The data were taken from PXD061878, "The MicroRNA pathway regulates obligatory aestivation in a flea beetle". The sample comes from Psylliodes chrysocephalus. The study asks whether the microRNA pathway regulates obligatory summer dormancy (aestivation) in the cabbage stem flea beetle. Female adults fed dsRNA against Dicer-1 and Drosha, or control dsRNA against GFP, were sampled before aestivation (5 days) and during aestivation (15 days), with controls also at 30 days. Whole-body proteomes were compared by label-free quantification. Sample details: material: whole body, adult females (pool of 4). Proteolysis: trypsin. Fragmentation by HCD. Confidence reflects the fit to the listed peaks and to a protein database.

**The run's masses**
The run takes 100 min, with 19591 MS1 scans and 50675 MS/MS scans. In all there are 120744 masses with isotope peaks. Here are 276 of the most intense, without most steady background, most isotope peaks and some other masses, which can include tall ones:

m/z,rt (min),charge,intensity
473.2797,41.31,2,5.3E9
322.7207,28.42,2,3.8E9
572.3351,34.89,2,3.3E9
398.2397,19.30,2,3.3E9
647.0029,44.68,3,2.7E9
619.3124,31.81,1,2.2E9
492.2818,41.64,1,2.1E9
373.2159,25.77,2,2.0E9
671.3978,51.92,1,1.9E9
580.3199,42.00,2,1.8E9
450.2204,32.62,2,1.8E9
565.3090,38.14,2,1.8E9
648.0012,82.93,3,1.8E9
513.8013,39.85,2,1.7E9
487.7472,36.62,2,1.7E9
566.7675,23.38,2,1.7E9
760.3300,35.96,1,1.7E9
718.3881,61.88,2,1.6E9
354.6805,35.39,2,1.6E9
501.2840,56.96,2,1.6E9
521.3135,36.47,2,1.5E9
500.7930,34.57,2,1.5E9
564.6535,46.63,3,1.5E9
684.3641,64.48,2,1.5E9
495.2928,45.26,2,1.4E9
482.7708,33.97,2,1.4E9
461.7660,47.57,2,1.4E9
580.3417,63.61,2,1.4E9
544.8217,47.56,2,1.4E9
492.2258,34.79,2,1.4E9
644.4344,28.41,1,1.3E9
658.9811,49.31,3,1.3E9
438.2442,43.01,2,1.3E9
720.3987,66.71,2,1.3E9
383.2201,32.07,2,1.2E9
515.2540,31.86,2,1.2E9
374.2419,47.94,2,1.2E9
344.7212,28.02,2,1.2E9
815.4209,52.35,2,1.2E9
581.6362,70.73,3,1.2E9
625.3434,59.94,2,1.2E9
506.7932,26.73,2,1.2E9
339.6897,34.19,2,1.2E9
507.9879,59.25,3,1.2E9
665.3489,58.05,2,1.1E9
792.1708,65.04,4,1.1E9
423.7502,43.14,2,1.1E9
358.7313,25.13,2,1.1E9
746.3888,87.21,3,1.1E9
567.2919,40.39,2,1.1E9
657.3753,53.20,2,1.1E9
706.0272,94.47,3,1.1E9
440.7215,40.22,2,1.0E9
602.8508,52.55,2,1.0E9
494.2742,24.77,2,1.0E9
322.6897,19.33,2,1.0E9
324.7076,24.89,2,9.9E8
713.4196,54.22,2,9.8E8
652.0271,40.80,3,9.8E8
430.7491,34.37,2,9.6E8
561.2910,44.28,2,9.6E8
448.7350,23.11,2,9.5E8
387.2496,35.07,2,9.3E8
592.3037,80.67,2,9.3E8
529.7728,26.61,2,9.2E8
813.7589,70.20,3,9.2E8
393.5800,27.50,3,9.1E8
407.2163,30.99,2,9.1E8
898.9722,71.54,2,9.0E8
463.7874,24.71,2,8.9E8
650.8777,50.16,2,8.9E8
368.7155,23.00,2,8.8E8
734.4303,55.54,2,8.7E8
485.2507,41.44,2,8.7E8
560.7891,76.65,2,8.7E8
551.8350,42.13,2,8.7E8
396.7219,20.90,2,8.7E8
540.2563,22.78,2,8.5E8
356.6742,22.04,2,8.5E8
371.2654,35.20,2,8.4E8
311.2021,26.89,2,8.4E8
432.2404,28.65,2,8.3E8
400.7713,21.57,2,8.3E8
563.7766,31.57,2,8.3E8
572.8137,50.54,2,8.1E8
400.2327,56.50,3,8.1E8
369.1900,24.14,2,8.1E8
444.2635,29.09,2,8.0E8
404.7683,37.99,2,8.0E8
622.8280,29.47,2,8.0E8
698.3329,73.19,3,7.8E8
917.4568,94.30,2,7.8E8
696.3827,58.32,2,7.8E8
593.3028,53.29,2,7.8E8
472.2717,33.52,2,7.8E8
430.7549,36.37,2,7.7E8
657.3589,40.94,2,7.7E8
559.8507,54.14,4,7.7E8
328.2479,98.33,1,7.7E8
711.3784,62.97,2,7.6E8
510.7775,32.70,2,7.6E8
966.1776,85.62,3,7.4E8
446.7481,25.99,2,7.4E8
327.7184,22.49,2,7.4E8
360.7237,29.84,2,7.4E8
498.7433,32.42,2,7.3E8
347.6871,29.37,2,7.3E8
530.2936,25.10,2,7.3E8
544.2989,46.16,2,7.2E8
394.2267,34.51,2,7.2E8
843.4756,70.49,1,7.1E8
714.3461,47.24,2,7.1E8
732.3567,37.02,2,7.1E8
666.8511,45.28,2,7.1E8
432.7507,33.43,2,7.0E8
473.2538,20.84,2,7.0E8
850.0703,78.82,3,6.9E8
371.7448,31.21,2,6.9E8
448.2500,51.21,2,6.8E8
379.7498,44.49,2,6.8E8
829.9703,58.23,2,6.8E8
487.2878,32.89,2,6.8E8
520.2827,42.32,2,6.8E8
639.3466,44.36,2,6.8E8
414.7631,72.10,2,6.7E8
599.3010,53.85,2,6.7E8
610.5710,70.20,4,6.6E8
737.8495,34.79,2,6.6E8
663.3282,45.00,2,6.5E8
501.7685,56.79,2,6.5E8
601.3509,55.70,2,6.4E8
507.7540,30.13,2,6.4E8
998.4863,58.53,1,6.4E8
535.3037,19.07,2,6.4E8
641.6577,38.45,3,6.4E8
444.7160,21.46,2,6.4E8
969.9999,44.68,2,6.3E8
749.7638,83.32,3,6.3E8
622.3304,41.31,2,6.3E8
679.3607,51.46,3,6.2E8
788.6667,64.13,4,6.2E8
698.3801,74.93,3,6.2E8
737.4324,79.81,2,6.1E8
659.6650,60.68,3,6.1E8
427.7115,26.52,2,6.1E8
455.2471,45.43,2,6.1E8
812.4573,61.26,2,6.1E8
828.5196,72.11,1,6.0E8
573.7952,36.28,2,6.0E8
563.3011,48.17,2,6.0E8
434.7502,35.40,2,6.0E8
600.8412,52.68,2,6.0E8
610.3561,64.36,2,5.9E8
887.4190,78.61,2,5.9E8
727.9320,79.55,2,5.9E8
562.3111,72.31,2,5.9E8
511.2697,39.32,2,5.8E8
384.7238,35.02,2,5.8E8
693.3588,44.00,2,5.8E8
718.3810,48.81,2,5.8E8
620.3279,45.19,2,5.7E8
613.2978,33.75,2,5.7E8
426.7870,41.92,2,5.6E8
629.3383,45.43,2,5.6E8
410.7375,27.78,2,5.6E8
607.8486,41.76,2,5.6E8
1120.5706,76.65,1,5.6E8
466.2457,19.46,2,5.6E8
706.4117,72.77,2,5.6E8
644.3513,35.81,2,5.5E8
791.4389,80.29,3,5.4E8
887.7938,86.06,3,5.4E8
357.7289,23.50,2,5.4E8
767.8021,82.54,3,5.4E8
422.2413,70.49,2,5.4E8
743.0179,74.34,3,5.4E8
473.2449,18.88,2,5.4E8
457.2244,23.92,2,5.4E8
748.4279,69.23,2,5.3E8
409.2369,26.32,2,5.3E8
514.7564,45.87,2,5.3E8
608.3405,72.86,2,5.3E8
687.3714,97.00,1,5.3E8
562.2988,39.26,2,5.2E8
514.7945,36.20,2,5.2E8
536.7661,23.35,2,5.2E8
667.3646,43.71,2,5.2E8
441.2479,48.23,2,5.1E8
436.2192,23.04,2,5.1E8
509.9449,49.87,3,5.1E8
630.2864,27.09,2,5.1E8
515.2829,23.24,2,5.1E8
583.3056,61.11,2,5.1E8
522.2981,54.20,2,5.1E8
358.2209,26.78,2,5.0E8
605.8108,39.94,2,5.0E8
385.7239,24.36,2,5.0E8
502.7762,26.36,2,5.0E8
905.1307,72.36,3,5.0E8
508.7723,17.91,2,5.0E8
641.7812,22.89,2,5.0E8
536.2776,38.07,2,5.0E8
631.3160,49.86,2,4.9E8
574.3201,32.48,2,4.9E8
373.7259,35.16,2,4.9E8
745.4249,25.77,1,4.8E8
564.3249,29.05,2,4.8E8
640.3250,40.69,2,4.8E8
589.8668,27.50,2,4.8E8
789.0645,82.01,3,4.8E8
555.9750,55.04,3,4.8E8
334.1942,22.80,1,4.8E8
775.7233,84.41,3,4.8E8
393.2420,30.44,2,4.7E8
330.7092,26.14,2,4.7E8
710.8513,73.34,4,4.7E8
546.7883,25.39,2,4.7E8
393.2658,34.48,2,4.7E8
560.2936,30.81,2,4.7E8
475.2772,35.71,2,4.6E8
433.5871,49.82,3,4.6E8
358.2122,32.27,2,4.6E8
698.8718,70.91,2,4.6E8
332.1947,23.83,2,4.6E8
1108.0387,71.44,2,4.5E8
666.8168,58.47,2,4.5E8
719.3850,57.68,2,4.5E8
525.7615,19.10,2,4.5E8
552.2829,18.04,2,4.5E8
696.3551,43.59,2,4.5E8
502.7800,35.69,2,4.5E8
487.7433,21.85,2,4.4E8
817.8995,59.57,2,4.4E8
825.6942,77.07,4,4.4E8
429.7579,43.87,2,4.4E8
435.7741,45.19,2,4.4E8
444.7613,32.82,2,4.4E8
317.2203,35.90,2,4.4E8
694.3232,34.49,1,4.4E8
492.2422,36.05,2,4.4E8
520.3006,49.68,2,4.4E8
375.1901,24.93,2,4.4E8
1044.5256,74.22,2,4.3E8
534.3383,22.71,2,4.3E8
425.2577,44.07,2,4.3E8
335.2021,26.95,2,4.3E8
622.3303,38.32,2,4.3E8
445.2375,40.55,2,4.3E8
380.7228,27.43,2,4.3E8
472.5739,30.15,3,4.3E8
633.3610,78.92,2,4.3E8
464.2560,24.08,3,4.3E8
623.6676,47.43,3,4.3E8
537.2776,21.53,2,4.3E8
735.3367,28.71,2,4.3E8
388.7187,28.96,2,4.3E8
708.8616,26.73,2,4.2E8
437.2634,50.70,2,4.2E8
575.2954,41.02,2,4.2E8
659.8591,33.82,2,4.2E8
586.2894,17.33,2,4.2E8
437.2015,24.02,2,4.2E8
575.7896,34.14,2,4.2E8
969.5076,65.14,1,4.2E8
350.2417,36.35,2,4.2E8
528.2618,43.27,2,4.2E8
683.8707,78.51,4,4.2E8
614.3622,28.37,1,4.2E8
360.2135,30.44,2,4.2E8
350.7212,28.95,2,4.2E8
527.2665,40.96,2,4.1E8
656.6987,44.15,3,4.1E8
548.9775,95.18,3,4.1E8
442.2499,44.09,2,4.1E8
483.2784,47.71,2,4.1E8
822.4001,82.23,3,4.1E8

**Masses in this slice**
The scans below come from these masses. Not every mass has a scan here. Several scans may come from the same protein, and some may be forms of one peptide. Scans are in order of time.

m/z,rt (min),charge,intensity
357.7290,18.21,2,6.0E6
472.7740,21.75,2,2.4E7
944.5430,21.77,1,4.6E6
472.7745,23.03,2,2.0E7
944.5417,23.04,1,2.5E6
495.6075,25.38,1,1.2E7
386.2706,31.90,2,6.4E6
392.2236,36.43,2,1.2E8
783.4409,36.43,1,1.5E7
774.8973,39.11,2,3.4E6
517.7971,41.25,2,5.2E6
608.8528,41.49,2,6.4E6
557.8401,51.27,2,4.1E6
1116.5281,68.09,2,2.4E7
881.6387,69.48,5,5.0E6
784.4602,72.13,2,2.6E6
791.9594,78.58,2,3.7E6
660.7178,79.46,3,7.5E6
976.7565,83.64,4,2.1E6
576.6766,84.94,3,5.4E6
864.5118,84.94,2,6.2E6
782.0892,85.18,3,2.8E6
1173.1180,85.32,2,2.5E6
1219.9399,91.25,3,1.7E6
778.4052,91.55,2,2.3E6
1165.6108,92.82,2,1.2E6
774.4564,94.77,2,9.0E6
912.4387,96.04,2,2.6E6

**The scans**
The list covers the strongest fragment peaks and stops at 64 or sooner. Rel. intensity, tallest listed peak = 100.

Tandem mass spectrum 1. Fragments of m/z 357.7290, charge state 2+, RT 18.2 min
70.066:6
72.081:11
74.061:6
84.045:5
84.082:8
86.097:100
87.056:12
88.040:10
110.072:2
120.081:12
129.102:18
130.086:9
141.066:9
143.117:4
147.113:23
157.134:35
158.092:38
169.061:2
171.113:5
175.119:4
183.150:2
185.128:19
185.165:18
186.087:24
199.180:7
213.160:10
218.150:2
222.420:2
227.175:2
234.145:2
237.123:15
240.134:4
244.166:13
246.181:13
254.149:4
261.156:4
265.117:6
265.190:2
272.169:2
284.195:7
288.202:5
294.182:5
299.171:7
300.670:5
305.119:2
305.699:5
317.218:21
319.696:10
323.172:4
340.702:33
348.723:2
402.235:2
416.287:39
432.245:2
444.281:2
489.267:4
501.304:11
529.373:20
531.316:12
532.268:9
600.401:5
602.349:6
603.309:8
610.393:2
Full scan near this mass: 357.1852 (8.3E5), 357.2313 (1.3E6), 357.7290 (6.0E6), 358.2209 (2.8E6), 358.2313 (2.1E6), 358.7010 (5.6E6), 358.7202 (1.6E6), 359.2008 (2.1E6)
Labelled peaks: 86.097 [imm. L/I], 416.287 [y4], 158.092 [a2], 157.134 [internal AI-CO], 186.087 [b2], 147.113 [y1], 317.218 [y3], 529.373 [y5], 185.128 [internal AI], 129.102 [y1-H2O], 185.165 [internal IV-CO], 246.181 [y2], 87.056 [a1], 72.081 [imm. V], 213.160 [internal IV], 130.086 [y1-NH3], 84.082 [imm. K-NH3], 299.171 [b3], 284.195 [internal AIV], 171.113 [internal VA], 143.117 [internal VA-CO], 265.190 [y5(2+)], 169.061 [b2-NH3], 348.723 [precursor-H2O(2+)]
Proposed peptide: NAIVAVK (confidence 99%)
Protein: Myosin light chain kinase, smooth muscle (PSYICH_LOCUS3362, A0A9P0G9M1)

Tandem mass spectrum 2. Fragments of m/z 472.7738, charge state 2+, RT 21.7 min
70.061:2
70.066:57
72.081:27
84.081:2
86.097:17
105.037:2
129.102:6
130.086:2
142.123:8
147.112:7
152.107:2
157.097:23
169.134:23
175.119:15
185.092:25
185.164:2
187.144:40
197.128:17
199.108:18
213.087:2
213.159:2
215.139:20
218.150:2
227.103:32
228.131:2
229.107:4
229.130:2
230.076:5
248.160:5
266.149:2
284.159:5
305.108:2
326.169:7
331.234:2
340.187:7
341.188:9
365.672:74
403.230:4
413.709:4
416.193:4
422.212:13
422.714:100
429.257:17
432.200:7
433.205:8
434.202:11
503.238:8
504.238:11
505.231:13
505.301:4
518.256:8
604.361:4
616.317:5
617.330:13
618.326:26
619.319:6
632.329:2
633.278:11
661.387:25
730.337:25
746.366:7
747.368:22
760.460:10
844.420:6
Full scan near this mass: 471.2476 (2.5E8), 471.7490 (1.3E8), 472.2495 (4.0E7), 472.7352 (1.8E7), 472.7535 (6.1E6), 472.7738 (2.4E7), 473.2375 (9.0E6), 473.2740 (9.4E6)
Labelled peaks: 70.066 [imm. P], 72.081 [imm. V], 185.092 [b2], 661.387 [y7], 157.097 [a2], 86.097 [imm. L/I], 429.257 [y9(2+)], 760.460 [y8], 147.112 [y1], 129.102 [y1-H2O], 248.160 [y2], 284.159 [b3], 505.301 [y5], 604.361 [y6], 130.086 [y1-NH3], 84.081 [imm. K-NH3], 266.149 [b3-H2O]
Proposed peptide: SPVGVGSITK (confidence 99%)
Protein: Ribosomal protein S19 (PSYICH_LOCUS6471, A0A9P0CVB8)

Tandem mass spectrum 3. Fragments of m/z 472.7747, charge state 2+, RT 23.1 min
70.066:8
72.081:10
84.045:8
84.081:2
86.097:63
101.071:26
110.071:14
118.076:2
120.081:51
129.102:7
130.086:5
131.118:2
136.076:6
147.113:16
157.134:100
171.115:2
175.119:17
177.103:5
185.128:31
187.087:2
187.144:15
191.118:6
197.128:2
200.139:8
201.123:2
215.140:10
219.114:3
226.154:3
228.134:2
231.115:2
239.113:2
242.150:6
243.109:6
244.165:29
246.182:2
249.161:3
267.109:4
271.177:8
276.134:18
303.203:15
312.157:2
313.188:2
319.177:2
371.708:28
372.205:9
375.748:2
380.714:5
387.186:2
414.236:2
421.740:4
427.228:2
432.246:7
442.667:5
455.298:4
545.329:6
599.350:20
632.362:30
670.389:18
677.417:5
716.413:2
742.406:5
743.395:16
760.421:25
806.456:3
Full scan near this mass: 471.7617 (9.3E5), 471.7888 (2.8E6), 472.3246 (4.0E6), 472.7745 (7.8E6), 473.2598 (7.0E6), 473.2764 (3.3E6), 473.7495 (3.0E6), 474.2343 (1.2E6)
Labelled peaks: 157.134 [a2], 86.097 [imm. L/I], 185.128 [b2], 632.362 [y6], 371.708 [y7-H2O(2+)], 101.071 [imm. Q], 760.421 [y7], 743.395 [y7-NH3], 147.113 [y1], 303.203 [y3], 72.081 [imm. V], 372.205 [y7-NH3(2+)], 84.045 [imm. E-H2O], 432.246 [y4], 129.102 [y1-H2O], 242.150 [internal LQ], 545.329 [y5], 130.086 [y1-NH3], 380.714 [y7(2+)], 742.406 [y7-H2O], 84.081 [imm. K-NH3], 414.236 [y4-H2O], 246.182 [y2], 313.188 [b3], 201.123 [internal SL], 387.186 [internal SLEG]
Proposed peptide: ALQSLEGVK (confidence 99%)
Protein: Ribosomal protein S19 (PSYICH_LOCUS6471, A0A9P0CVB8)

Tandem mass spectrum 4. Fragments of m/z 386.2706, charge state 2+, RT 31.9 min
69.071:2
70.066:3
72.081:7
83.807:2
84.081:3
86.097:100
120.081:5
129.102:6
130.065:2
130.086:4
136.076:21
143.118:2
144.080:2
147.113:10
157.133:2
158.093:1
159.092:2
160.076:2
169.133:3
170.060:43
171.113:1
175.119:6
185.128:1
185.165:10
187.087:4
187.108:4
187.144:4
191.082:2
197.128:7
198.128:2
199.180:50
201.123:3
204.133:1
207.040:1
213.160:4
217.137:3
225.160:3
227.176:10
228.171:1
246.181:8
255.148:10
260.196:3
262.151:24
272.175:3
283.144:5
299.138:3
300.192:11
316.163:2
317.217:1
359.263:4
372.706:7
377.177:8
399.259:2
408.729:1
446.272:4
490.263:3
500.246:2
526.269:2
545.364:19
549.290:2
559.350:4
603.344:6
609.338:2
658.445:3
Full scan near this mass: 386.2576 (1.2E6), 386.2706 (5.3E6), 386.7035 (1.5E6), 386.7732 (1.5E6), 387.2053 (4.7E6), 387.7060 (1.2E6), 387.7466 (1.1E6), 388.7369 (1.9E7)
Labelled peaks: 86.097 [imm. L/I], 199.180 [a2], 545.364 [y5], 300.192 [internal ISV], 185.165 [internal VI-CO], 147.113 [y1], 227.176 [b2], 246.181 [y2], 72.081 [imm. V], 129.102 [y1-H2O], 130.086 [y1-NH3], 213.160 [internal VI], 359.263 [y3], 187.108 [internal SV], 84.081 [imm. K-NH3], 658.445 [y6], 201.123 [internal IS], 399.259 [internal SVIV], 228.171 [y2-H2O]
Proposed peptide: LISVIVK (confidence 90%)
Protein: Myosin light chain kinase, smooth muscle (PSYICH_LOCUS3362, A0A9P0G9M1)

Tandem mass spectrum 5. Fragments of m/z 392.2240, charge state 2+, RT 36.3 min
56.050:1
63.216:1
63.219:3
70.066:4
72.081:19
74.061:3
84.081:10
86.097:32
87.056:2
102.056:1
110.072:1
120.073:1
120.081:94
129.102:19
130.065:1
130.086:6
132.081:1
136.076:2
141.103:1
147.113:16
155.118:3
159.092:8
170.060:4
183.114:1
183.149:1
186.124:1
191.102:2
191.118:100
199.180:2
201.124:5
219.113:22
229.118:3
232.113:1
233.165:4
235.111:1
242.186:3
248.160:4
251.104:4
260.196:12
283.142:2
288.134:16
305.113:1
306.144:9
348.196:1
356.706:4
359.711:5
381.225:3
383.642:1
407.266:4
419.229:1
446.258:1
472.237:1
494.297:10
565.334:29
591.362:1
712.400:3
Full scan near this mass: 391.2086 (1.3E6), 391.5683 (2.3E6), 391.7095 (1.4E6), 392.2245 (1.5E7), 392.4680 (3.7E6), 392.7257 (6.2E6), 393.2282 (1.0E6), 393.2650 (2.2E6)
Labelled peaks: 191.118 [a2], 120.081 [imm. F], 86.097 [imm. L/I], 565.334 [y5], 219.113 [b2], 129.102 [y1-H2O], 147.113 [y1], 288.134 [internal FAS-H2O], 260.196 [y2], 494.297 [y4], 84.081 [imm. K-NH3], 306.144 [internal FAS], 130.086 [y1-NH3], 407.266 [y3], 356.706 [y6(2+)], 712.400 [y6], 242.186 [y2-H2O], 419.229 [internal ASFL], 348.196 [y6-NH3(2+)]
Proposed peptide: AFASFLK (confidence 99%)
Protein: Ribosomal protein S19 (PSYICH_LOCUS6471, A0A9P0CVB8)

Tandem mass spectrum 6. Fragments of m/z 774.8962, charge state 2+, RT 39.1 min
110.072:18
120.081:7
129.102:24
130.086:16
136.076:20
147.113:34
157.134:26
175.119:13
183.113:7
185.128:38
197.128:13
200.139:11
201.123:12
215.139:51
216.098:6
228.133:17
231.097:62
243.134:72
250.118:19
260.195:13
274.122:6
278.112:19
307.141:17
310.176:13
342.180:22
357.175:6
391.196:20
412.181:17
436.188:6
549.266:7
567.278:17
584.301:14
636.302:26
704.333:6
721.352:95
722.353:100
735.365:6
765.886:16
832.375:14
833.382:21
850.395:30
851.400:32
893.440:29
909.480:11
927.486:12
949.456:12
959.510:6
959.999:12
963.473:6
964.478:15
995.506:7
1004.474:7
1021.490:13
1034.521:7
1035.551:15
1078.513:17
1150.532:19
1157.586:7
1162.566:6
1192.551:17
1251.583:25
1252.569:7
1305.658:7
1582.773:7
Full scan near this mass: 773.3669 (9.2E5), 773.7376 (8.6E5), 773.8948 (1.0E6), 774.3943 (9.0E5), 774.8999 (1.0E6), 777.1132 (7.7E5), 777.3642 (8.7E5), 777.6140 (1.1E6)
Labelled peaks: 185.128 [b2], 147.113 [y1], 893.440 [y8], 157.134 [a2], 636.302 [y5], 1251.583 [y11], 129.102 [y1-H2O], 1150.532 [y10], 307.141 [y2], 130.086 [y1-NH3], 765.886 [precursor-H2O(2+)], 1021.490 [y9], 1004.474 [y9-NH3], 549.266 [y4], 735.365 [y6], 436.188 [y3]
Proposed peptide: ALLTEQGTVSLEC(+57.02)K (confidence 90%)
Protein: Myosin light chain kinase, smooth muscle (PSYICH_LOCUS3362, A0A9P0G9M1)
Looks chimeric with: IELNNLEPGQEYK (2+, m/z 773.89): 243.134 [b2], 310.176 [y2], 567.278 [y4], 584.301 [b5], 721.352 [y6], 850.395 [y7], 963.473 [y8]

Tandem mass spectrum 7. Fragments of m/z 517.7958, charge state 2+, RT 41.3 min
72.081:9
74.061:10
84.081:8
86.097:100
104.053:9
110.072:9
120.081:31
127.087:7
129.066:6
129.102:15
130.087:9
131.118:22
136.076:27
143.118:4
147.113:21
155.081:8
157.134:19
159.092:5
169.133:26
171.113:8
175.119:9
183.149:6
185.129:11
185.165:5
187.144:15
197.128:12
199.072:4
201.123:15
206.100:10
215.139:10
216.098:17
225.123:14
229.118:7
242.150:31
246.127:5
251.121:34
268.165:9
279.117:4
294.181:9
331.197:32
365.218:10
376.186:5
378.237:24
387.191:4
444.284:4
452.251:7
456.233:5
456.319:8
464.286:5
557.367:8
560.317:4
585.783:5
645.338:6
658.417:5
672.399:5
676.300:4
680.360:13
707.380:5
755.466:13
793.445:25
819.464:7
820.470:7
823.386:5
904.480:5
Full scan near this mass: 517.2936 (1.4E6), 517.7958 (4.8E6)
Labelled peaks: 86.097 [imm. L/I], 242.150 [b2], 120.081 [imm. F], 793.445 [y7], 147.113 [y1], 129.102 [y1-H2O], 225.123 [b2-NH3], 680.360 [y6], 365.218 [y3], 294.181 [y2], 130.087 [y1-NH3], 72.081 [imm. V], 84.081 [imm. K-NH3], 452.251 [y8-H2O(2+)], 464.286 [y4], 904.480 [y8-NH3]
Proposed peptide: LQLSEVAFK (confidence 99%)
Protein: Myosin light chain kinase, smooth muscle (PSYICH_LOCUS3362, A0A9P0G9M1)

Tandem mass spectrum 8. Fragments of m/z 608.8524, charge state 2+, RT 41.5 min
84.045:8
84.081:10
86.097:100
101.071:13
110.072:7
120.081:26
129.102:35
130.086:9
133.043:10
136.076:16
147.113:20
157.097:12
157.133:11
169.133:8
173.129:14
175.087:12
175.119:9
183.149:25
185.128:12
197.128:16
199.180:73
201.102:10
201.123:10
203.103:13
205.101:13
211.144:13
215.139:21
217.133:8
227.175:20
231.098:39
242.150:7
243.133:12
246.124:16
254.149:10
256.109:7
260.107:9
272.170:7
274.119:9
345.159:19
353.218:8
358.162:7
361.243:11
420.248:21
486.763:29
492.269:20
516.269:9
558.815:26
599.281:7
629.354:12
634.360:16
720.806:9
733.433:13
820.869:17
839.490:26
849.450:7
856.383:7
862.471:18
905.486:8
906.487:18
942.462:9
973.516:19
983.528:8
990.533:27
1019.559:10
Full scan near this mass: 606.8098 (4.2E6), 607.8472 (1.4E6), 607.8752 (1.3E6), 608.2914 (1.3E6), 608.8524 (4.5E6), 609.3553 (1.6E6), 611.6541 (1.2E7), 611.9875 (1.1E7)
Labelled peaks: 86.097 [imm. L/I], 199.180 [a2], 129.102 [y1-H2O], 486.763 [y8-H2O(2+)], 990.533 [y8], 227.175 [b2], 147.113 [y1], 862.471 [y7], 634.360 [y5], 101.071 [imm. Q], 733.433 [y6], 361.243 [y3], 133.043 [imm. C(cam)], 84.081 [imm. K-NH3], 130.086 [y1-NH3], 84.045 [imm. E-H2O]
Proposed peptide: IIQEVC(+57.02)ITIK (confidence 99%)
Protein: Myosin light chain kinase, smooth muscle (PSYICH_LOCUS3362, A0A9P0G9M1)

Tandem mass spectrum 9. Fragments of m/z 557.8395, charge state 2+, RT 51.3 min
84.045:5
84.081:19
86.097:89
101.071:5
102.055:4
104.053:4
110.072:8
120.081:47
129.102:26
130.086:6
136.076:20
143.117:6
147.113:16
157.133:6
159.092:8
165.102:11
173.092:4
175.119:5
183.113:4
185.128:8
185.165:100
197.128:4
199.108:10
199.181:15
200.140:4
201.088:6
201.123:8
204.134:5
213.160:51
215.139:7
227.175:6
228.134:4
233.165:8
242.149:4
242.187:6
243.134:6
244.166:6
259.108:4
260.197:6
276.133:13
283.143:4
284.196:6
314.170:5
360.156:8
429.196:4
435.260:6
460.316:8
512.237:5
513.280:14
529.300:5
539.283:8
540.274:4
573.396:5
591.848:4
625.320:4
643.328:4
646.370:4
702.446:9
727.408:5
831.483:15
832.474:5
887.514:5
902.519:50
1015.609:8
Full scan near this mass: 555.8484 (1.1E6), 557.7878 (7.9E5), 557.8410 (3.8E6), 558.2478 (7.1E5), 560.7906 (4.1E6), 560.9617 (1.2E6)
Labelled peaks: 185.165 [a2], 86.097 [imm. L/I], 213.160 [b2], 902.519 [y8], 129.102 [y1-H2O], 84.081 [imm. K-NH3], 147.113 [y1], 199.181 [internal LL-CO], 831.483 [y7], 702.446 [y6], 460.316 [y4], 1015.609 [y9], 185.128 [internal LA], 201.123 [internal IS], 215.139 [internal EI-CO], 260.197 [y2], 157.133 [internal LA-CO], 242.187 [y2-H2O], 201.088 [internal AE], 243.134 [internal EI], 130.086 [y1-NH3], 227.175 [internal LL], 284.196 [b3], 314.170 [internal LAE], 573.396 [y5], 84.045 [imm. E-H2O], 183.113 [internal IS-H2O], 102.055 [imm. E], 173.092 [internal AE-CO]
Proposed peptide: VLAEEISLLK (confidence 99%)
Protein: Myosin light chain kinase, smooth muscle (PSYICH_LOCUS3362, A0A9P0G9M1)

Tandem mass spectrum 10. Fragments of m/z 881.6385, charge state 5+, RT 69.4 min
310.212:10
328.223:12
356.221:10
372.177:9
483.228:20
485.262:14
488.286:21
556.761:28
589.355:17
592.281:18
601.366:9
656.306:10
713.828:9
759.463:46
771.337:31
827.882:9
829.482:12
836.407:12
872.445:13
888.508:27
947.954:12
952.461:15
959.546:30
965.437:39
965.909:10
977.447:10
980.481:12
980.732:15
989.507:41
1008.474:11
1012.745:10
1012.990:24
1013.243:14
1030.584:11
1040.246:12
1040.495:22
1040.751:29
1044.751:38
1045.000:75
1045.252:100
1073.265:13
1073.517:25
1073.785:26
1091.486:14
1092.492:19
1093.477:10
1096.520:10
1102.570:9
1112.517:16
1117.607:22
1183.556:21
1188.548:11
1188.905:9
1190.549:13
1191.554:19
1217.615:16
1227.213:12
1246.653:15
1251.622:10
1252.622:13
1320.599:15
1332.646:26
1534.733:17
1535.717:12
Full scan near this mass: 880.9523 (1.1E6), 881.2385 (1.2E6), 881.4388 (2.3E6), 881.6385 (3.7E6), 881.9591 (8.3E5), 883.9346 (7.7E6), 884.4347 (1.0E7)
Labelled peaks: 759.463 [y7], 959.546 [y9], 888.508 [y8], 1117.607 [y11], 589.355 [y5], 1246.653 [y12], 485.262 [b4], 328.223 [a3], 1030.584 [y10], 1188.548 [y32(3+)], 356.221 [b3]
Proposed peptide: IIEEIQIEDIDKDTEMEENKADKPESIESAAEGITDIIK picked at isotope +2 (confidence 80%) or IIEEIQIEDIDKDTEMEEN(+0.98)KADKPESIESAAEGITDIIK picked at isotope +1 (confidence 5%)
Either deamidation, or the instrument picked a heavier isotope.
Protein: Myosin light chain kinase, smooth muscle (PSYICH_LOCUS3362, A0A9P0G9M1)

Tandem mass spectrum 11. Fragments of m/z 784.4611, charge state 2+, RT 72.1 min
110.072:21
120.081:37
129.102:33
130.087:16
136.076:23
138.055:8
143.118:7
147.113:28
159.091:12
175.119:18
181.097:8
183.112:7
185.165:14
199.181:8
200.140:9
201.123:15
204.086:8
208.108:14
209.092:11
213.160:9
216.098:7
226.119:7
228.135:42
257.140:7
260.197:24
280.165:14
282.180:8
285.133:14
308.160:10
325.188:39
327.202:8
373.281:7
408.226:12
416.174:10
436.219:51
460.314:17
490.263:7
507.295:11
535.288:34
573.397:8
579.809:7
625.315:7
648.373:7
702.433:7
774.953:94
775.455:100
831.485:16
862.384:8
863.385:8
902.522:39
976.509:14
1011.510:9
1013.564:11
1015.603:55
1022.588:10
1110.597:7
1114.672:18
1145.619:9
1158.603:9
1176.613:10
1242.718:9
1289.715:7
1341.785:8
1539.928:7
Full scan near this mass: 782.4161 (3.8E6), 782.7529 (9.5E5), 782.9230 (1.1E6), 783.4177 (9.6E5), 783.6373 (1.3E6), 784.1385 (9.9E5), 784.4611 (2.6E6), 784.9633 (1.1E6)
Labelled peaks: 775.455 [precursor-H2O(2+) M+1], 774.953 [precursor-H2O(2+)], 1015.603 [y9], 436.219 [b4-NH3], 228.135 [internal VQ], 325.188 [b3], 902.522 [y8], 535.288 [b5-NH3], 129.102 [y1-H2O], 147.113 [y1], 260.197 [y2], 1114.672 [y10], 460.314 [y4], 831.485 [y7], 130.087 [y1-NH3], 201.123 [internal IS], 976.509 [b9-H2O], 208.108 [b2-H2O], 185.165 [internal VL-CO], 209.092 [b2-NH3], 308.160 [b3-NH3], 200.140 [internal VQ-CO], 213.160 [internal VL], 573.397 [y5], 327.202 [internal VQV], 373.281 [y3], 648.373 [b6-NH3], 183.112 [internal IS-H2O], 226.119 [b2], 1289.715 [b12-H2O], 702.433 [y6]
Proposed peptide: QPVQVLAEEISLLK picked at isotope +1 (confidence 99%)
Protein: Myosin light chain kinase, smooth muscle (PSYICH_LOCUS3362, A0A9P0G9M1)

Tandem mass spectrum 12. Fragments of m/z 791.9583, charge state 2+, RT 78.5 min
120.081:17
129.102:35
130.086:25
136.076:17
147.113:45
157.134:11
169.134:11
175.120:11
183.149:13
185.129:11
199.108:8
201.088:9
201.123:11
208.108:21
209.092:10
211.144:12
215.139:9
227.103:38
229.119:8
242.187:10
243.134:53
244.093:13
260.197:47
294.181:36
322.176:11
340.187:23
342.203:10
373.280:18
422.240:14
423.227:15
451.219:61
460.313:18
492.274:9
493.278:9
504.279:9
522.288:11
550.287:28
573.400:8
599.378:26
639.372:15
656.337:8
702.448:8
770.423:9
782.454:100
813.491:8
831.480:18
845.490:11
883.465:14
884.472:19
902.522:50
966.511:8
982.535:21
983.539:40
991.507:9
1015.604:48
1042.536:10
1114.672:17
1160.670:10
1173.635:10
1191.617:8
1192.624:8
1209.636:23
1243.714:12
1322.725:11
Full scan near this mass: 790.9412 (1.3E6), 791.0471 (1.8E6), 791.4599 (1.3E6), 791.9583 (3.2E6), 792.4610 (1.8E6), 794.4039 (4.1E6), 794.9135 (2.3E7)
Labelled peaks: 782.454 [precursor-H2O(2+)], 451.219 [b4-NH3], 243.134 [internal IE], 902.522 [y8], 1015.604 [y9], 260.197 [y2], 147.113 [y1], 129.102 [y1-H2O], 550.287 [b5-NH3], 130.086 [y1-NH3], 1209.636 [b11], 340.187 [internal PIE], 208.108 [b2-H2O], 460.313 [y4], 831.480 [y7], 373.280 [y3], 1114.672 [y10], 183.149 [internal PI-CO], 211.144 [internal PI], 1243.714 [y11], 157.134 [internal LA-CO], 185.129 [internal LA], 322.176 [b3-NH3], 1322.725 [b12], 201.123 [internal IS], 209.092 [b2-NH3], 242.187 [y2-H2O], 342.203 [internal IEV], 991.507 [b9-H2O], 215.139 [internal IE-CO], 201.088 [internal AE], 573.400 [y5], 229.119 [internal EV], 1192.624 [b11-H2O M+1], 1191.617 [b11-H2O]
Proposed peptide: QPIEVLAEEISLLK picked at isotope +1 (confidence 90%) or Q(+0.98)PIEVLAEEISLLK (confidence 10%)
Either deamidation, or the instrument picked a heavier isotope.
Protein: Myosin light chain kinase, smooth muscle (PSYICH_LOCUS3362, A0A9P0G9M1)

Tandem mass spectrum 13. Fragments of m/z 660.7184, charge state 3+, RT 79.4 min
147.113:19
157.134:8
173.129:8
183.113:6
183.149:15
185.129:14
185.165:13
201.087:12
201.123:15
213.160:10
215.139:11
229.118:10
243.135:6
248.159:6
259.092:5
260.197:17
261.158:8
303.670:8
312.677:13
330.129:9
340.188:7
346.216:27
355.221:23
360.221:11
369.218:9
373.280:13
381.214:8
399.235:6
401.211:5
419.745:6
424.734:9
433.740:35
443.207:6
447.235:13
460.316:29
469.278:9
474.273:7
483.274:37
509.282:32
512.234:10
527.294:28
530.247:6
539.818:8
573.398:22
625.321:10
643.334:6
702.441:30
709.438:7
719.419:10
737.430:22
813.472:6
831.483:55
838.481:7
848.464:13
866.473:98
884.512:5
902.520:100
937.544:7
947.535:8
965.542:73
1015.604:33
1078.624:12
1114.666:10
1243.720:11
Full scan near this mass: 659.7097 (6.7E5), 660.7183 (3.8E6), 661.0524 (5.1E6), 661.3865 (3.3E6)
Against scan 9, this peptide measures about 865.47 Da heavier. Recurring here: that scan's y1, y2, y4, y5, y6, y7, y8 and y9. Moved by the same mass: scan 9's b2 to 1078.624 (b9 here).
Labelled peaks: 902.520 [y8], 866.473 [b7], 965.542 [b8], 831.483 [y7], 483.274 [b8(2+)], 433.740 [b7(2+)], 1015.604 [y9], 509.282 [b4-H2O], 702.441 [y6], 460.316 [y4], 527.294 [b4], 737.430 [b6], 573.398 [y5], 147.113 [y1], 260.197 [y2], 201.123 [internal IS], 185.129 [internal LA], 373.280 [y3], 312.677 [b5(2+)], 185.165 [internal VL-CO], 848.464 [b7-H2O], 1078.624 [b9], 201.087 [internal AE], 215.139 [a2], 1243.720 [y11], 213.160 [internal VL], 1114.666 [y10], 719.419 [b6-H2O], 229.118 [internal EV], 330.129 [internal AEE], 369.218 [b6(2+)], 424.734 [b7-H2O(2+)], 539.818 [b9(2+)], 303.670 [b5-H2O(2+)], 173.129 [internal IS-CO], 157.134 [internal LA-CO], 947.535 [b8-H2O], 340.188 [internal PIE], 937.544 [a8], 838.481 [a7], 709.438 [a6], 474.273 [b8-H2O(2+)], 399.235 [b3], 813.472 [y7-H2O], 243.135 [b2], 183.113 [internal IS-H2O], 259.092 [internal EE], 884.512 [y8-H2O]
Proposed peptide: ELRQPIEVLAEEISLLK (confidence 99%)
Protein: Myosin light chain kinase, smooth muscle (PSYICH_LOCUS3362, A0A9P0G9M1)

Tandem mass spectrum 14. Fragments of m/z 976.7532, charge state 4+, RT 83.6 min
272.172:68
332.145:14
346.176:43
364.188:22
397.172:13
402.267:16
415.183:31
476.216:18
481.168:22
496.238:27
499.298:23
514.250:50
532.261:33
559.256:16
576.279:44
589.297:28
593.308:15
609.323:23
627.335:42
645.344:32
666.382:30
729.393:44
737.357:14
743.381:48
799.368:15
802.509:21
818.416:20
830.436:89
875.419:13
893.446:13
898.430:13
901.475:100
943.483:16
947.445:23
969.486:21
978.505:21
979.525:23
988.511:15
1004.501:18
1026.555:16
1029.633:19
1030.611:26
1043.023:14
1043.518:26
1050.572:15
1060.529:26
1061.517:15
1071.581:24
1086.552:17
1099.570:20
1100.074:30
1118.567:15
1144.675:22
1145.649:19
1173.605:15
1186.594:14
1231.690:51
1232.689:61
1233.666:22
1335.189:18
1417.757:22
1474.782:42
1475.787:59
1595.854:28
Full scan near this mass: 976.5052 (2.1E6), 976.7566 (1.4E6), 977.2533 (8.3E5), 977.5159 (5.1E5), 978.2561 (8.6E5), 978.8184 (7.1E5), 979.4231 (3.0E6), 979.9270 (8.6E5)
Labelled peaks: 901.475 [y8], 830.436 [y7], 272.172 [y2], 514.250 [b5-H2O], 729.393 [y6], 627.335 [b6-H2O], 532.261 [b5], 645.344 [b6], 415.183 [b4-H2O], 1100.074 [y20(2+) M+1], 589.297 [internal PSQYI], 1043.518 [y19(2+) M+1], 1071.581 [y10], 499.298 [y4], 978.505 [y18(2+)], 1099.570 [y20(2+)], 1335.189 [y24(2+)], 476.216 [internal PSQY], 1086.552 [y29(3+)], 332.145 [b3], 1043.023 [y19(2+)], 1186.594 [y11], 893.446 [y16(2+)]
Proposed peptide: TETTVLPSQYITQEIIEAVVDKQEDGIATTENIPR picked at isotope +2 (confidence 85%) or TETTVLPSQ(+0.98)YITQEIIEAVVDKQEDGIATTENIPR picked at isotope +1 (confidence 5%)
Either deamidation, or the instrument picked a heavier isotope.
Protein: Myosin light chain kinase, smooth muscle (PSYICH_LOCUS3362, A0A9P0G9M1)

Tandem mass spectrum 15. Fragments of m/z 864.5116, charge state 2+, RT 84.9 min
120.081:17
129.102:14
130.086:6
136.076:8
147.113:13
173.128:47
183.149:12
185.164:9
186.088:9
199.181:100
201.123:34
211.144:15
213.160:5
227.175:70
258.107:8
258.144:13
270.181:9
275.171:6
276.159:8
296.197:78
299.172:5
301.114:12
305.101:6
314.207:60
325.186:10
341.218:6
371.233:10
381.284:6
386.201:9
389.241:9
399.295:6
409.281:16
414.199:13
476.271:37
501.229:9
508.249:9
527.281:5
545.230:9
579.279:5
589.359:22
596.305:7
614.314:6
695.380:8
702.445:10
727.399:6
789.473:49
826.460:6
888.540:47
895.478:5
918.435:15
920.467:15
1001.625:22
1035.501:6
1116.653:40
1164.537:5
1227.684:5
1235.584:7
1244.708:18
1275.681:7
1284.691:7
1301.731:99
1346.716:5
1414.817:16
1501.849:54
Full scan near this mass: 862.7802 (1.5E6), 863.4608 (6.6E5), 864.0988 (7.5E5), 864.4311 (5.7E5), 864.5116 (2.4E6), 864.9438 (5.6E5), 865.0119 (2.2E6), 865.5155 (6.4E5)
Labelled peaks: 199.181 [a2], 1301.731 [y12], 296.197 [b3-H2O], 227.175 [b2], 314.207 [b3], 1501.849 [y14], 789.473 [y7], 888.540 [y8], 173.128 [internal IS-CO], 1116.653 [y10], 476.271 [y4], 201.123 [internal IS], 589.359 [y5], 1001.625 [y9], 1244.708 [y11], 1414.817 [y13], 409.281 [b4-H2O], 129.102 [y1-H2O], 414.199 [internal IGQD], 258.144 [y2-H2O], 147.113 [y1], 301.114 [internal GQD], 702.445 [y6], 371.233 [y3-H2O], 389.241 [y3], 185.164 [internal IV-CO], 186.088 [internal GQ], 386.201 [internal SIGQ], 276.159 [y2], 727.399 [b7], 130.086 [y1-NH3], 213.160 [internal IV], 1227.684 [y11-NH3], 299.172 [internal IGQ]
Proposed peptide: IISIGQDIVSLLSLEK (confidence 99%)
Protein: Myosin light chain kinase, smooth muscle (PSYICH_LOCUS3362, A0A9P0G9M1)

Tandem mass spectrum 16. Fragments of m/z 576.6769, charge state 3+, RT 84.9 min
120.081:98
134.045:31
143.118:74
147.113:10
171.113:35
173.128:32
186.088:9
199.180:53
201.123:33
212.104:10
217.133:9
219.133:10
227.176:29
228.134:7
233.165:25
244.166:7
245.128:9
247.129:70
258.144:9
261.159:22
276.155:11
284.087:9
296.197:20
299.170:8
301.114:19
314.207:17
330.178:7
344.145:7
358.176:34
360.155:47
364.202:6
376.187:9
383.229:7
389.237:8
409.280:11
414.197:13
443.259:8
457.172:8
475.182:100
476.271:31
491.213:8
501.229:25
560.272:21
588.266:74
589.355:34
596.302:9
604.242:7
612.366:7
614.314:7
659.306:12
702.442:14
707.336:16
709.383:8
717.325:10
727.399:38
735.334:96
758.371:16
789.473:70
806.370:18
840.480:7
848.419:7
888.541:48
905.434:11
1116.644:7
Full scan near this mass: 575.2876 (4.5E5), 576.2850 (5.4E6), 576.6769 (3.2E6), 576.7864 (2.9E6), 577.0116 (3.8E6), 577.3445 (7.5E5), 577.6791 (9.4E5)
The same neutral mass as scan 15, in a different charge state and at about the same time. The peaks in common include scan 15's y2, y3, y4, y5, y6, y7, y8 and y10.
Labelled peaks: 789.473 [y7], 199.180 [a2], 888.541 [y8], 727.399 [b7], 589.355 [y5], 476.271 [y4], 227.176 [b2], 296.197 [b3-H2O], 301.114 [internal GQD], 314.207 [b3], 702.442 [y6], 414.197 [internal IGQD], 409.280 [b4-H2O], 276.155 [y2], 147.113 [y1], 258.144 [y2-H2O], 709.383 [b7-H2O], 389.237 [y3], 299.170 [internal IGQ], 840.480 [b8], 1116.644 [y10], 612.366 [b6]
Proposed peptide: IISIGQDIVSLLSLEK (confidence 99%)
Protein: Myosin light chain kinase, smooth muscle (PSYICH_LOCUS3362, A0A9P0G9M1)

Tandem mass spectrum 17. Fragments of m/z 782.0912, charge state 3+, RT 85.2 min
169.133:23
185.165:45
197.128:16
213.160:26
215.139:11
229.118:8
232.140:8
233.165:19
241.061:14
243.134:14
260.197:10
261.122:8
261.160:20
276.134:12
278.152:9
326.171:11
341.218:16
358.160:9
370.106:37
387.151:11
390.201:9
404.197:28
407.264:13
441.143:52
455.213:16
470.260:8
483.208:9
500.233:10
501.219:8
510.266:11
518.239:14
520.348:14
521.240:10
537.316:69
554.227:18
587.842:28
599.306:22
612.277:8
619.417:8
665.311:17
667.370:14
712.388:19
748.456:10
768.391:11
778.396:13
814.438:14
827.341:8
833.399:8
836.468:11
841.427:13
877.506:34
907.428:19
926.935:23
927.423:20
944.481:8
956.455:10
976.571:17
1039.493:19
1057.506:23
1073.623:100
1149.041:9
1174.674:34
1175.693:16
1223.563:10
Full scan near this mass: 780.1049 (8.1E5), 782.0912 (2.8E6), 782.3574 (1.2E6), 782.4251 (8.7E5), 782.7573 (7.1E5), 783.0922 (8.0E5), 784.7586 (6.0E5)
Labelled peaks: 1073.623 [y9], 537.316 [y9(2+)], 185.165 [a2], 877.506 [y7], 1174.674 [y10], 587.842 [y10(2+)], 213.160 [b2], 1057.506 [b9], 169.133 [internal PV-CO], 599.306 [b5], 261.160 [internal LF], 1039.493 [b9-H2O], 233.165 [internal LF-CO], 712.388 [b6], 976.571 [y8], 455.213 [internal PVEE], 341.218 [b3], 197.128 [internal PV], 667.370 [internal PVEEVL], 243.134 [internal EL], 520.348 [y4], 841.427 [b7], 407.264 [y3], 387.151 [internal QEE], 215.139 [internal TI], 326.171 [internal PVE], 748.456 [y6], 956.455 [b8], 260.197 [y2], 500.233 [internal IQEE], 358.160 [internal LED], 619.417 [y5], 470.260 [b4], 501.219 [internal EELE], 229.118 [internal VE]
Proposed peptide: VIQEELEDTITPVEEVLFLK (confidence 99%)
Protein: Myosin light chain kinase, smooth muscle (PSYICH_LOCUS3362, A0A9P0G9M1)

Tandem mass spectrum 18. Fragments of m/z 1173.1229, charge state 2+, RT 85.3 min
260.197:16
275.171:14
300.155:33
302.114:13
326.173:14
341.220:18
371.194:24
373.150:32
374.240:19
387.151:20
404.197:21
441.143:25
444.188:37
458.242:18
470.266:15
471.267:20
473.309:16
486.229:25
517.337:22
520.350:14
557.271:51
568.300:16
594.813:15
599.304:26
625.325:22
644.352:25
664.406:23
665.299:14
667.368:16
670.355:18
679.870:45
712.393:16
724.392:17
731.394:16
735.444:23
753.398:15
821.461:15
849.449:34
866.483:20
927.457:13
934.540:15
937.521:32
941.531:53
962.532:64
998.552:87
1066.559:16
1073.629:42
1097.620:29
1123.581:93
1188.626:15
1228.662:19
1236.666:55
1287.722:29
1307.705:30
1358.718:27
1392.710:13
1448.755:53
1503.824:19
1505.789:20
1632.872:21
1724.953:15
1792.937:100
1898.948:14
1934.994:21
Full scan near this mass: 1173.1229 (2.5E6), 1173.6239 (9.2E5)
Labelled peaks: 1073.629 [y9], 599.304 [b5], 1632.872 [y14], 1503.824 [y13], 341.220 [b3], 1066.559 [y18(2+)], 260.197 [y2], 712.393 [b6], 470.266 [b4], 520.350 [y4]
Proposed peptide: VIQEELEDTITPVEEVLFLK picked at isotope +1 (confidence 85%)
Protein: Myosin light chain kinase, smooth muscle (PSYICH_LOCUS3362, A0A9P0G9M1)

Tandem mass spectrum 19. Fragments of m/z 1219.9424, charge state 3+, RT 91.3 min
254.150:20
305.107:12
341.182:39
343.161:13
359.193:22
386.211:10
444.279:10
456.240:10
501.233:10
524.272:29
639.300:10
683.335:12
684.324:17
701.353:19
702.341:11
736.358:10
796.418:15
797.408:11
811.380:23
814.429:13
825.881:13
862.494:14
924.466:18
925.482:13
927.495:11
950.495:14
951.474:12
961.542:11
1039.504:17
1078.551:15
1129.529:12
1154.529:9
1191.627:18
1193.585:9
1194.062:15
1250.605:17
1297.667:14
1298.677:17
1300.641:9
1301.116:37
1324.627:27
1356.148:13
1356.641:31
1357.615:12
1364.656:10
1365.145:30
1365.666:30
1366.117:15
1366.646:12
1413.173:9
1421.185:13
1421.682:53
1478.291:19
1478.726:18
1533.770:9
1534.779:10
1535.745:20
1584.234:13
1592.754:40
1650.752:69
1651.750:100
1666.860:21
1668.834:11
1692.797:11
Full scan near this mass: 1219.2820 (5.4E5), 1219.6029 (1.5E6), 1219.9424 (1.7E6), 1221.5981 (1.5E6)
Labelled peaks: 1651.750 [y15 M+1], 1650.752 [y15], 1421.682 [y25(2+)], 1592.754 [y28(2+)], 341.182 [b4-H2O], 1301.116 [y23(2+)], 1356.641 [y24-NH3(2+)], 1365.145 [y24(2+)], 524.272 [y4], 1324.627 [y12], 811.380 [y7], 359.193 [b4], 1535.745 [y27(2+)], 254.150 [b3-H2O], 701.353 [b7], 924.466 [y8], 1039.504 [y9], 1250.605 [y22(2+)], 684.324 [b7-NH3], 1194.062 [y21(2+)], 796.418 [b8-H2O], 1584.234 [y28-NH3(2+)], 825.881 [y15(2+)], 814.429 [b8], 343.161 [internal LND], 1356.148 [y24-H2O(2+)], 683.335 [b7-H2O], 1129.529 [y20(2+)], 1366.646 [b25(2+)], 797.408 [b8-NH3], 1692.797 [y30(2+)], 639.300 [y5], 1300.641 [b24-NH3(2+)], 1413.173 [y25-NH3(2+)], 1154.529 [y10]
Proposed peptide: ISASLNDLLQTLEN(+0.98)IEHIPNDGLDDITADTFEK picked at isotope +2 (confidence 85%)
Protein: Myosin light chain kinase, smooth muscle (PSYICH_LOCUS3362, A0A9P0G9M1)

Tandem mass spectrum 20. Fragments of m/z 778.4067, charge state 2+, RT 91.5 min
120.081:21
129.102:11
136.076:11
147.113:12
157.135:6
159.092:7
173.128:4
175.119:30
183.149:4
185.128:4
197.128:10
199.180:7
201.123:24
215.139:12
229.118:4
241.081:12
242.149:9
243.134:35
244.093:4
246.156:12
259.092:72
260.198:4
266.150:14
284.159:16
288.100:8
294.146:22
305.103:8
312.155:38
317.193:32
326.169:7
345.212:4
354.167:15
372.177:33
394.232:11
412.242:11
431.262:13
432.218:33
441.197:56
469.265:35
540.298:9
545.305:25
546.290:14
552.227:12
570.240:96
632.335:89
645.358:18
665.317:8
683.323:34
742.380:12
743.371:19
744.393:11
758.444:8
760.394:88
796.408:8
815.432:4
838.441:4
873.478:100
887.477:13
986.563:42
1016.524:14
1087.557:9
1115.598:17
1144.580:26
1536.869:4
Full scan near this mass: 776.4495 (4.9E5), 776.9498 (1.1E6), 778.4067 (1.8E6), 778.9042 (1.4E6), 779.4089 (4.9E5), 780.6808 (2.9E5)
Labelled peaks: 873.478 [y8], 570.240 [b5], 632.335 [y6], 760.394 [y7], 259.092 [internal EE], 441.197 [b4], 986.563 [y9], 312.155 [b3], 243.134 [internal IE], 683.323 [b6], 372.177 [internal IEE], 432.218 [y4], 317.193 [y3], 175.119 [y1], 545.305 [y5], 201.123 [internal SI], 294.146 [b3-H2O], 743.371 [y7-NH3], 1115.598 [y10], 284.159 [a3], 354.167 [internal IEE-H2O], 246.156 [y2], 215.139 [internal IE-CO], 241.081 [internal EE-H2O], 552.227 [b5-H2O], 742.380 [y7-H2O], 242.149 [internal LQ], 665.317 [b6-H2O], 796.408 [b7], 173.128 [internal SI-CO], 229.118 [internal ID]
Proposed peptide: (-17.03)-QSIEELLQSIDAAR (confidence 90%)
Protein: Myosin light chain kinase, smooth muscle (PSYICH_LOCUS3362, A0A9P0G9M1)

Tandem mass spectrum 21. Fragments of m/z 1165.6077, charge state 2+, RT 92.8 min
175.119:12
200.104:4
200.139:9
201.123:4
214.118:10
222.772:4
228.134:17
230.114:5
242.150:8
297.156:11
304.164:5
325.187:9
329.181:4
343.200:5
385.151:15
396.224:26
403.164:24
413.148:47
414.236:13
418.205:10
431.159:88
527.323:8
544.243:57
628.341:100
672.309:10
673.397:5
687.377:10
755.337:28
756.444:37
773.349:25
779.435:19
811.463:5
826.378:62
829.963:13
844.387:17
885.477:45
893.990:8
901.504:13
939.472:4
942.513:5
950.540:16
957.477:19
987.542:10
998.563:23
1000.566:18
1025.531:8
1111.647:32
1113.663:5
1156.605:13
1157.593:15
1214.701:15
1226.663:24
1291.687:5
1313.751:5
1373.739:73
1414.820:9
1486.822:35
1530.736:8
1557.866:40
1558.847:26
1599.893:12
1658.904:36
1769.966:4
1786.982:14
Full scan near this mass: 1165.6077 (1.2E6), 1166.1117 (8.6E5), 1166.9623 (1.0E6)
Labelled peaks: 628.341 [y5], 431.159 [b4], 1373.739 [y11], 826.378 [b8-H2O], 544.243 [b5], 413.148 [b4-H2O], 885.477 [y7], 1557.866 [y13], 756.444 [y6], 1658.904 [y14], 1486.822 [y12], 1111.647 [y9], 755.337 [b7-H2O], 773.349 [b7], 403.164 [a4], 1226.663 [y10], 998.563 [y8], 779.435 [y13(2+)], 957.477 [b9], 228.134 [internal LN], 844.387 [b8], 950.540 [y16(2+)], 1786.982 [y15], 1156.605 [precursor-H2O(2+)], 414.236 [internal LQTA], 829.963 [y14(2+)], 175.119 [y1], 672.309 [b6], 687.377 [y11(2+)], 418.205 [y3], 200.139 [internal LN-CO], 325.187 [internal PLN], 242.150 [internal LQ], 893.990 [y15(2+)], 343.200 [internal LQT], 304.164 [y2], 230.114 [internal QT], 939.472 [b9-H2O], 1769.966 [y15-NH3]
Proposed peptide: C(+39.99)TSVLQTAIFDLIEKPLNER (confidence 70%)
Protein: Myosin light chain kinase, smooth muscle (PSYICH_LOCUS3362, A0A9P0G9M1), if the peptide is right

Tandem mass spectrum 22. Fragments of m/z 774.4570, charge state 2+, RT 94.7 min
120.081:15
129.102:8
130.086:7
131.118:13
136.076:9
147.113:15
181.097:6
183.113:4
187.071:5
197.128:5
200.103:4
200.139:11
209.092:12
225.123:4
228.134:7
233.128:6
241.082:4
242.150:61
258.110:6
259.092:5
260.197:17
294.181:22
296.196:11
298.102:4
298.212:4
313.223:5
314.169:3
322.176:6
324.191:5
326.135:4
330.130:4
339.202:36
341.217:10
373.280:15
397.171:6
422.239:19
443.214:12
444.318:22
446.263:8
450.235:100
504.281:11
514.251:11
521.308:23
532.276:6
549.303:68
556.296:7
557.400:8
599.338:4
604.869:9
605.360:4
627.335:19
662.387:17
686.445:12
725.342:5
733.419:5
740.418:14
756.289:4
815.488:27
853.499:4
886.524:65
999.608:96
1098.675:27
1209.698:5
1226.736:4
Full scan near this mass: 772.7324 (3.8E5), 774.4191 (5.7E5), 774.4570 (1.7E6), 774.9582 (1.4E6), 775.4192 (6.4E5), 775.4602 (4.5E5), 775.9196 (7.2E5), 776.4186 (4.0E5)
Labelled peaks: 450.235 [b4], 999.608 [y9], 549.303 [b5], 886.524 [y8], 242.150 [internal IQ], 339.202 [internal PIQ], 1098.675 [y10], 815.488 [y7], 521.308 [a5], 294.181 [a3], 444.318 [y4], 422.239 [a4], 662.387 [b6], 260.197 [y2], 147.113 [y1], 373.280 [y3], 209.092 [b2], 686.445 [y6], 443.214 [internal LAEE], 200.139 [internal QV-CO], 341.217 [internal IQV], 604.869 [y11-H2O(2+)], 129.102 [y1-H2O], 557.400 [y5], 228.134 [internal QV], 130.086 [y1-NH3], 181.097 [a2], 322.176 [b3], 532.276 [b5-NH3], 733.419 [b7], 259.092 [internal EE], 1209.698 [y11-NH3], 605.360 [y11-NH3(2+)], 241.082 [internal EE-H2O], 298.212 [internal IAL], 330.130 [internal AEE], 1226.736 [y11], 314.169 [internal LAE]
Proposed peptide: (-17.03)-QPIQVLAEEIALLK (confidence 99%)
Protein: Myosin light chain kinase, smooth muscle (PSYICH_LOCUS3362, A0A9P0G9M1)

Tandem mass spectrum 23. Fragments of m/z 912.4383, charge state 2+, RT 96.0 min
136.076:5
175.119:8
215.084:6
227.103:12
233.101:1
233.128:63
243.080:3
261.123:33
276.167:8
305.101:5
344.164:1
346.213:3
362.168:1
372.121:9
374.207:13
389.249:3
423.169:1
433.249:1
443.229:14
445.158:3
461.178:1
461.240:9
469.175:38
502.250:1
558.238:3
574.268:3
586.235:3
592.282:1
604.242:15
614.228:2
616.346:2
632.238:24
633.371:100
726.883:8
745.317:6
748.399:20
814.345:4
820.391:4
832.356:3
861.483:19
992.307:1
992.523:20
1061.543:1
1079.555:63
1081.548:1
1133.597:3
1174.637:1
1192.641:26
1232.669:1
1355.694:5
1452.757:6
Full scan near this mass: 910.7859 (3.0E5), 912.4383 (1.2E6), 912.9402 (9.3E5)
Labelled peaks: 633.371 [y5], 1079.555 [y9], 233.128 [internal PY-CO], 469.175 [b4], 261.123 [internal PY], 1192.641 [y10], 632.238 [b5], 748.399 [y6], 992.523 [y8], 861.483 [y7], 604.242 [a5], 374.207 [internal PYL], 227.103 [internal EP], 372.121 [b3], 461.240 [internal PYLS], 726.883 [y12(2+)], 175.119 [y1], 276.167 [y2], 215.084 [a2], 1452.757 [y12], 745.317 [b6], 136.076 [imm. Y], 1355.694 [y11], 814.345 [b7-H2O], 243.080 [b2], 389.249 [y3], 832.356 [b7], 616.346 [y5-NH3], 614.228 [b5-H2O], 1174.637 [y10-H2O], 592.282 [internal PYLSM], 1061.543 [y9-H2O]
Proposed peptide: C(+39.99)VEPYLSMLDPFLTR (confidence 75%)
Protein: Myosin light chain kinase, smooth muscle (PSYICH_LOCUS3362, A0A9P0G9M1), if the peptide is right

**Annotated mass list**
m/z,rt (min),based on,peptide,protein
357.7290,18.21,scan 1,NAIVAVK,"Myosin light chain kinase, smooth muscle (A0A9P0G9M1)"
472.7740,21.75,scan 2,SPVGVGSITK,Ribosomal protein S19 (A0A9P0CVB8)
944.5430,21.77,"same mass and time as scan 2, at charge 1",SPVGVGSITK,Ribosomal protein S19 (A0A9P0CVB8)
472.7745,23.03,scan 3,ALQSLEGVK,Ribosomal protein S19 (A0A9P0CVB8)
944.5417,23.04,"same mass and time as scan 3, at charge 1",ALQSLEGVK,Ribosomal protein S19 (A0A9P0CVB8)
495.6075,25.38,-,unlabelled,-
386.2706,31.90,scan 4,LISVIVK,"Myosin light chain kinase, smooth muscle (A0A9P0G9M1)"
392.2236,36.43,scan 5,AFASFLK,Ribosomal protein S19 (A0A9P0CVB8)
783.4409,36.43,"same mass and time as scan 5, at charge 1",AFASFLK,Ribosomal protein S19 (A0A9P0CVB8)
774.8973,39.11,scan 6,ALLTEQGTVSLEC(+57.02)K,"Myosin light chain kinase, smooth muscle (A0A9P0G9M1)"
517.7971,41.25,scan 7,LQLSEVAFK,"Myosin light chain kinase, smooth muscle (A0A9P0G9M1)"
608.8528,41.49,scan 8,IIQEVC(+57.02)ITIK,"Myosin light chain kinase, smooth muscle (A0A9P0G9M1)"
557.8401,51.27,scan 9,VLAEEISLLK,"Myosin light chain kinase, smooth muscle (A0A9P0G9M1)"
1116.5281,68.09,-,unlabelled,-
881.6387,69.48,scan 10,IIEEIQIEDIDKDTEMEENKADKPESIESAAEGITDIIK picked at isotope +2 (uncertain),"Myosin light chain kinase, smooth muscle (A0A9P0G9M1)"
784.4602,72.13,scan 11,QPVQVLAEEISLLK picked at isotope +1,"Myosin light chain kinase, smooth muscle (A0A9P0G9M1)"
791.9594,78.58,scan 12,QPIEVLAEEISLLK picked at isotope +1,"Myosin light chain kinase, smooth muscle (A0A9P0G9M1)"
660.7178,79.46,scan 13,ELRQPIEVLAEEISLLK,"Myosin light chain kinase, smooth muscle (A0A9P0G9M1)"
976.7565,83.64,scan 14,TETTVLPSQYITQEIIEAVVDKQEDGIATTENIPR picked at isotope +2,"Myosin light chain kinase, smooth muscle (A0A9P0G9M1)"
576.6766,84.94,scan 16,IISIGQDIVSLLSLEK,"Myosin light chain kinase, smooth muscle (A0A9P0G9M1)"
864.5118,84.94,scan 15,IISIGQDIVSLLSLEK,"Myosin light chain kinase, smooth muscle (A0A9P0G9M1)"
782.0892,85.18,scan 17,VIQEELEDTITPVEEVLFLK,"Myosin light chain kinase, smooth muscle (A0A9P0G9M1)"
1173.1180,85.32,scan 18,VIQEELEDTITPVEEVLFLK picked at isotope +1,"Myosin light chain kinase, smooth muscle (A0A9P0G9M1)"
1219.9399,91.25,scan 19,ISASLNDLLQTLEN(+0.98)IEHIPNDGLDDITADTFEK picked at isotope +2,"Myosin light chain kinase, smooth muscle (A0A9P0G9M1)"
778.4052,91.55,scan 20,(-17.03)-QSIEELLQSIDAAR,"Myosin light chain kinase, smooth muscle (A0A9P0G9M1)"
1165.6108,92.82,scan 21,C(+39.99)TSVLQTAIFDLIEKPLNER (uncertain),"Myosin light chain kinase, smooth muscle (A0A9P0G9M1), if the peptide is right"
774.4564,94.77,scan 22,(-17.03)-QPIQVLAEEIALLK,"Myosin light chain kinase, smooth muscle (A0A9P0G9M1)"
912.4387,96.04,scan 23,C(+39.99)VEPYLSMLDPFLTR (uncertain),"Myosin light chain kinase, smooth muscle (A0A9P0G9M1), if the peptide is right"

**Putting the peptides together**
- Scans 1, 4, 6, 7, 8, 9, 10, 11, 12, 13, 14, 15, 16, 17, 18, 19, 20 and 22: 16 peptides of Myosin light chain kinase, smooth muscle (PSYICH_LOCUS3362, A0A9P0G9M1). These scans cover residues 173-186, 1133-1142, 1338-1351, 3180-3199, 3242-3280, 3591-3625, 3917-3932, 4996-5028, 5065-5071, 5147-5156, 5219-5225, 5319-5332, 5625-5633, 6055-6071 and 6243-6256 of its 12291 residues. Scans 21 and 23 may belong here too.
- Scans 2, 3 and 5: 3 peptides of Ribosomal protein S19 (PSYICH_LOCUS6471, A0A9P0CVB8). These scans cover residues 17-23, 68-77 and 103-111 of its 157 residues.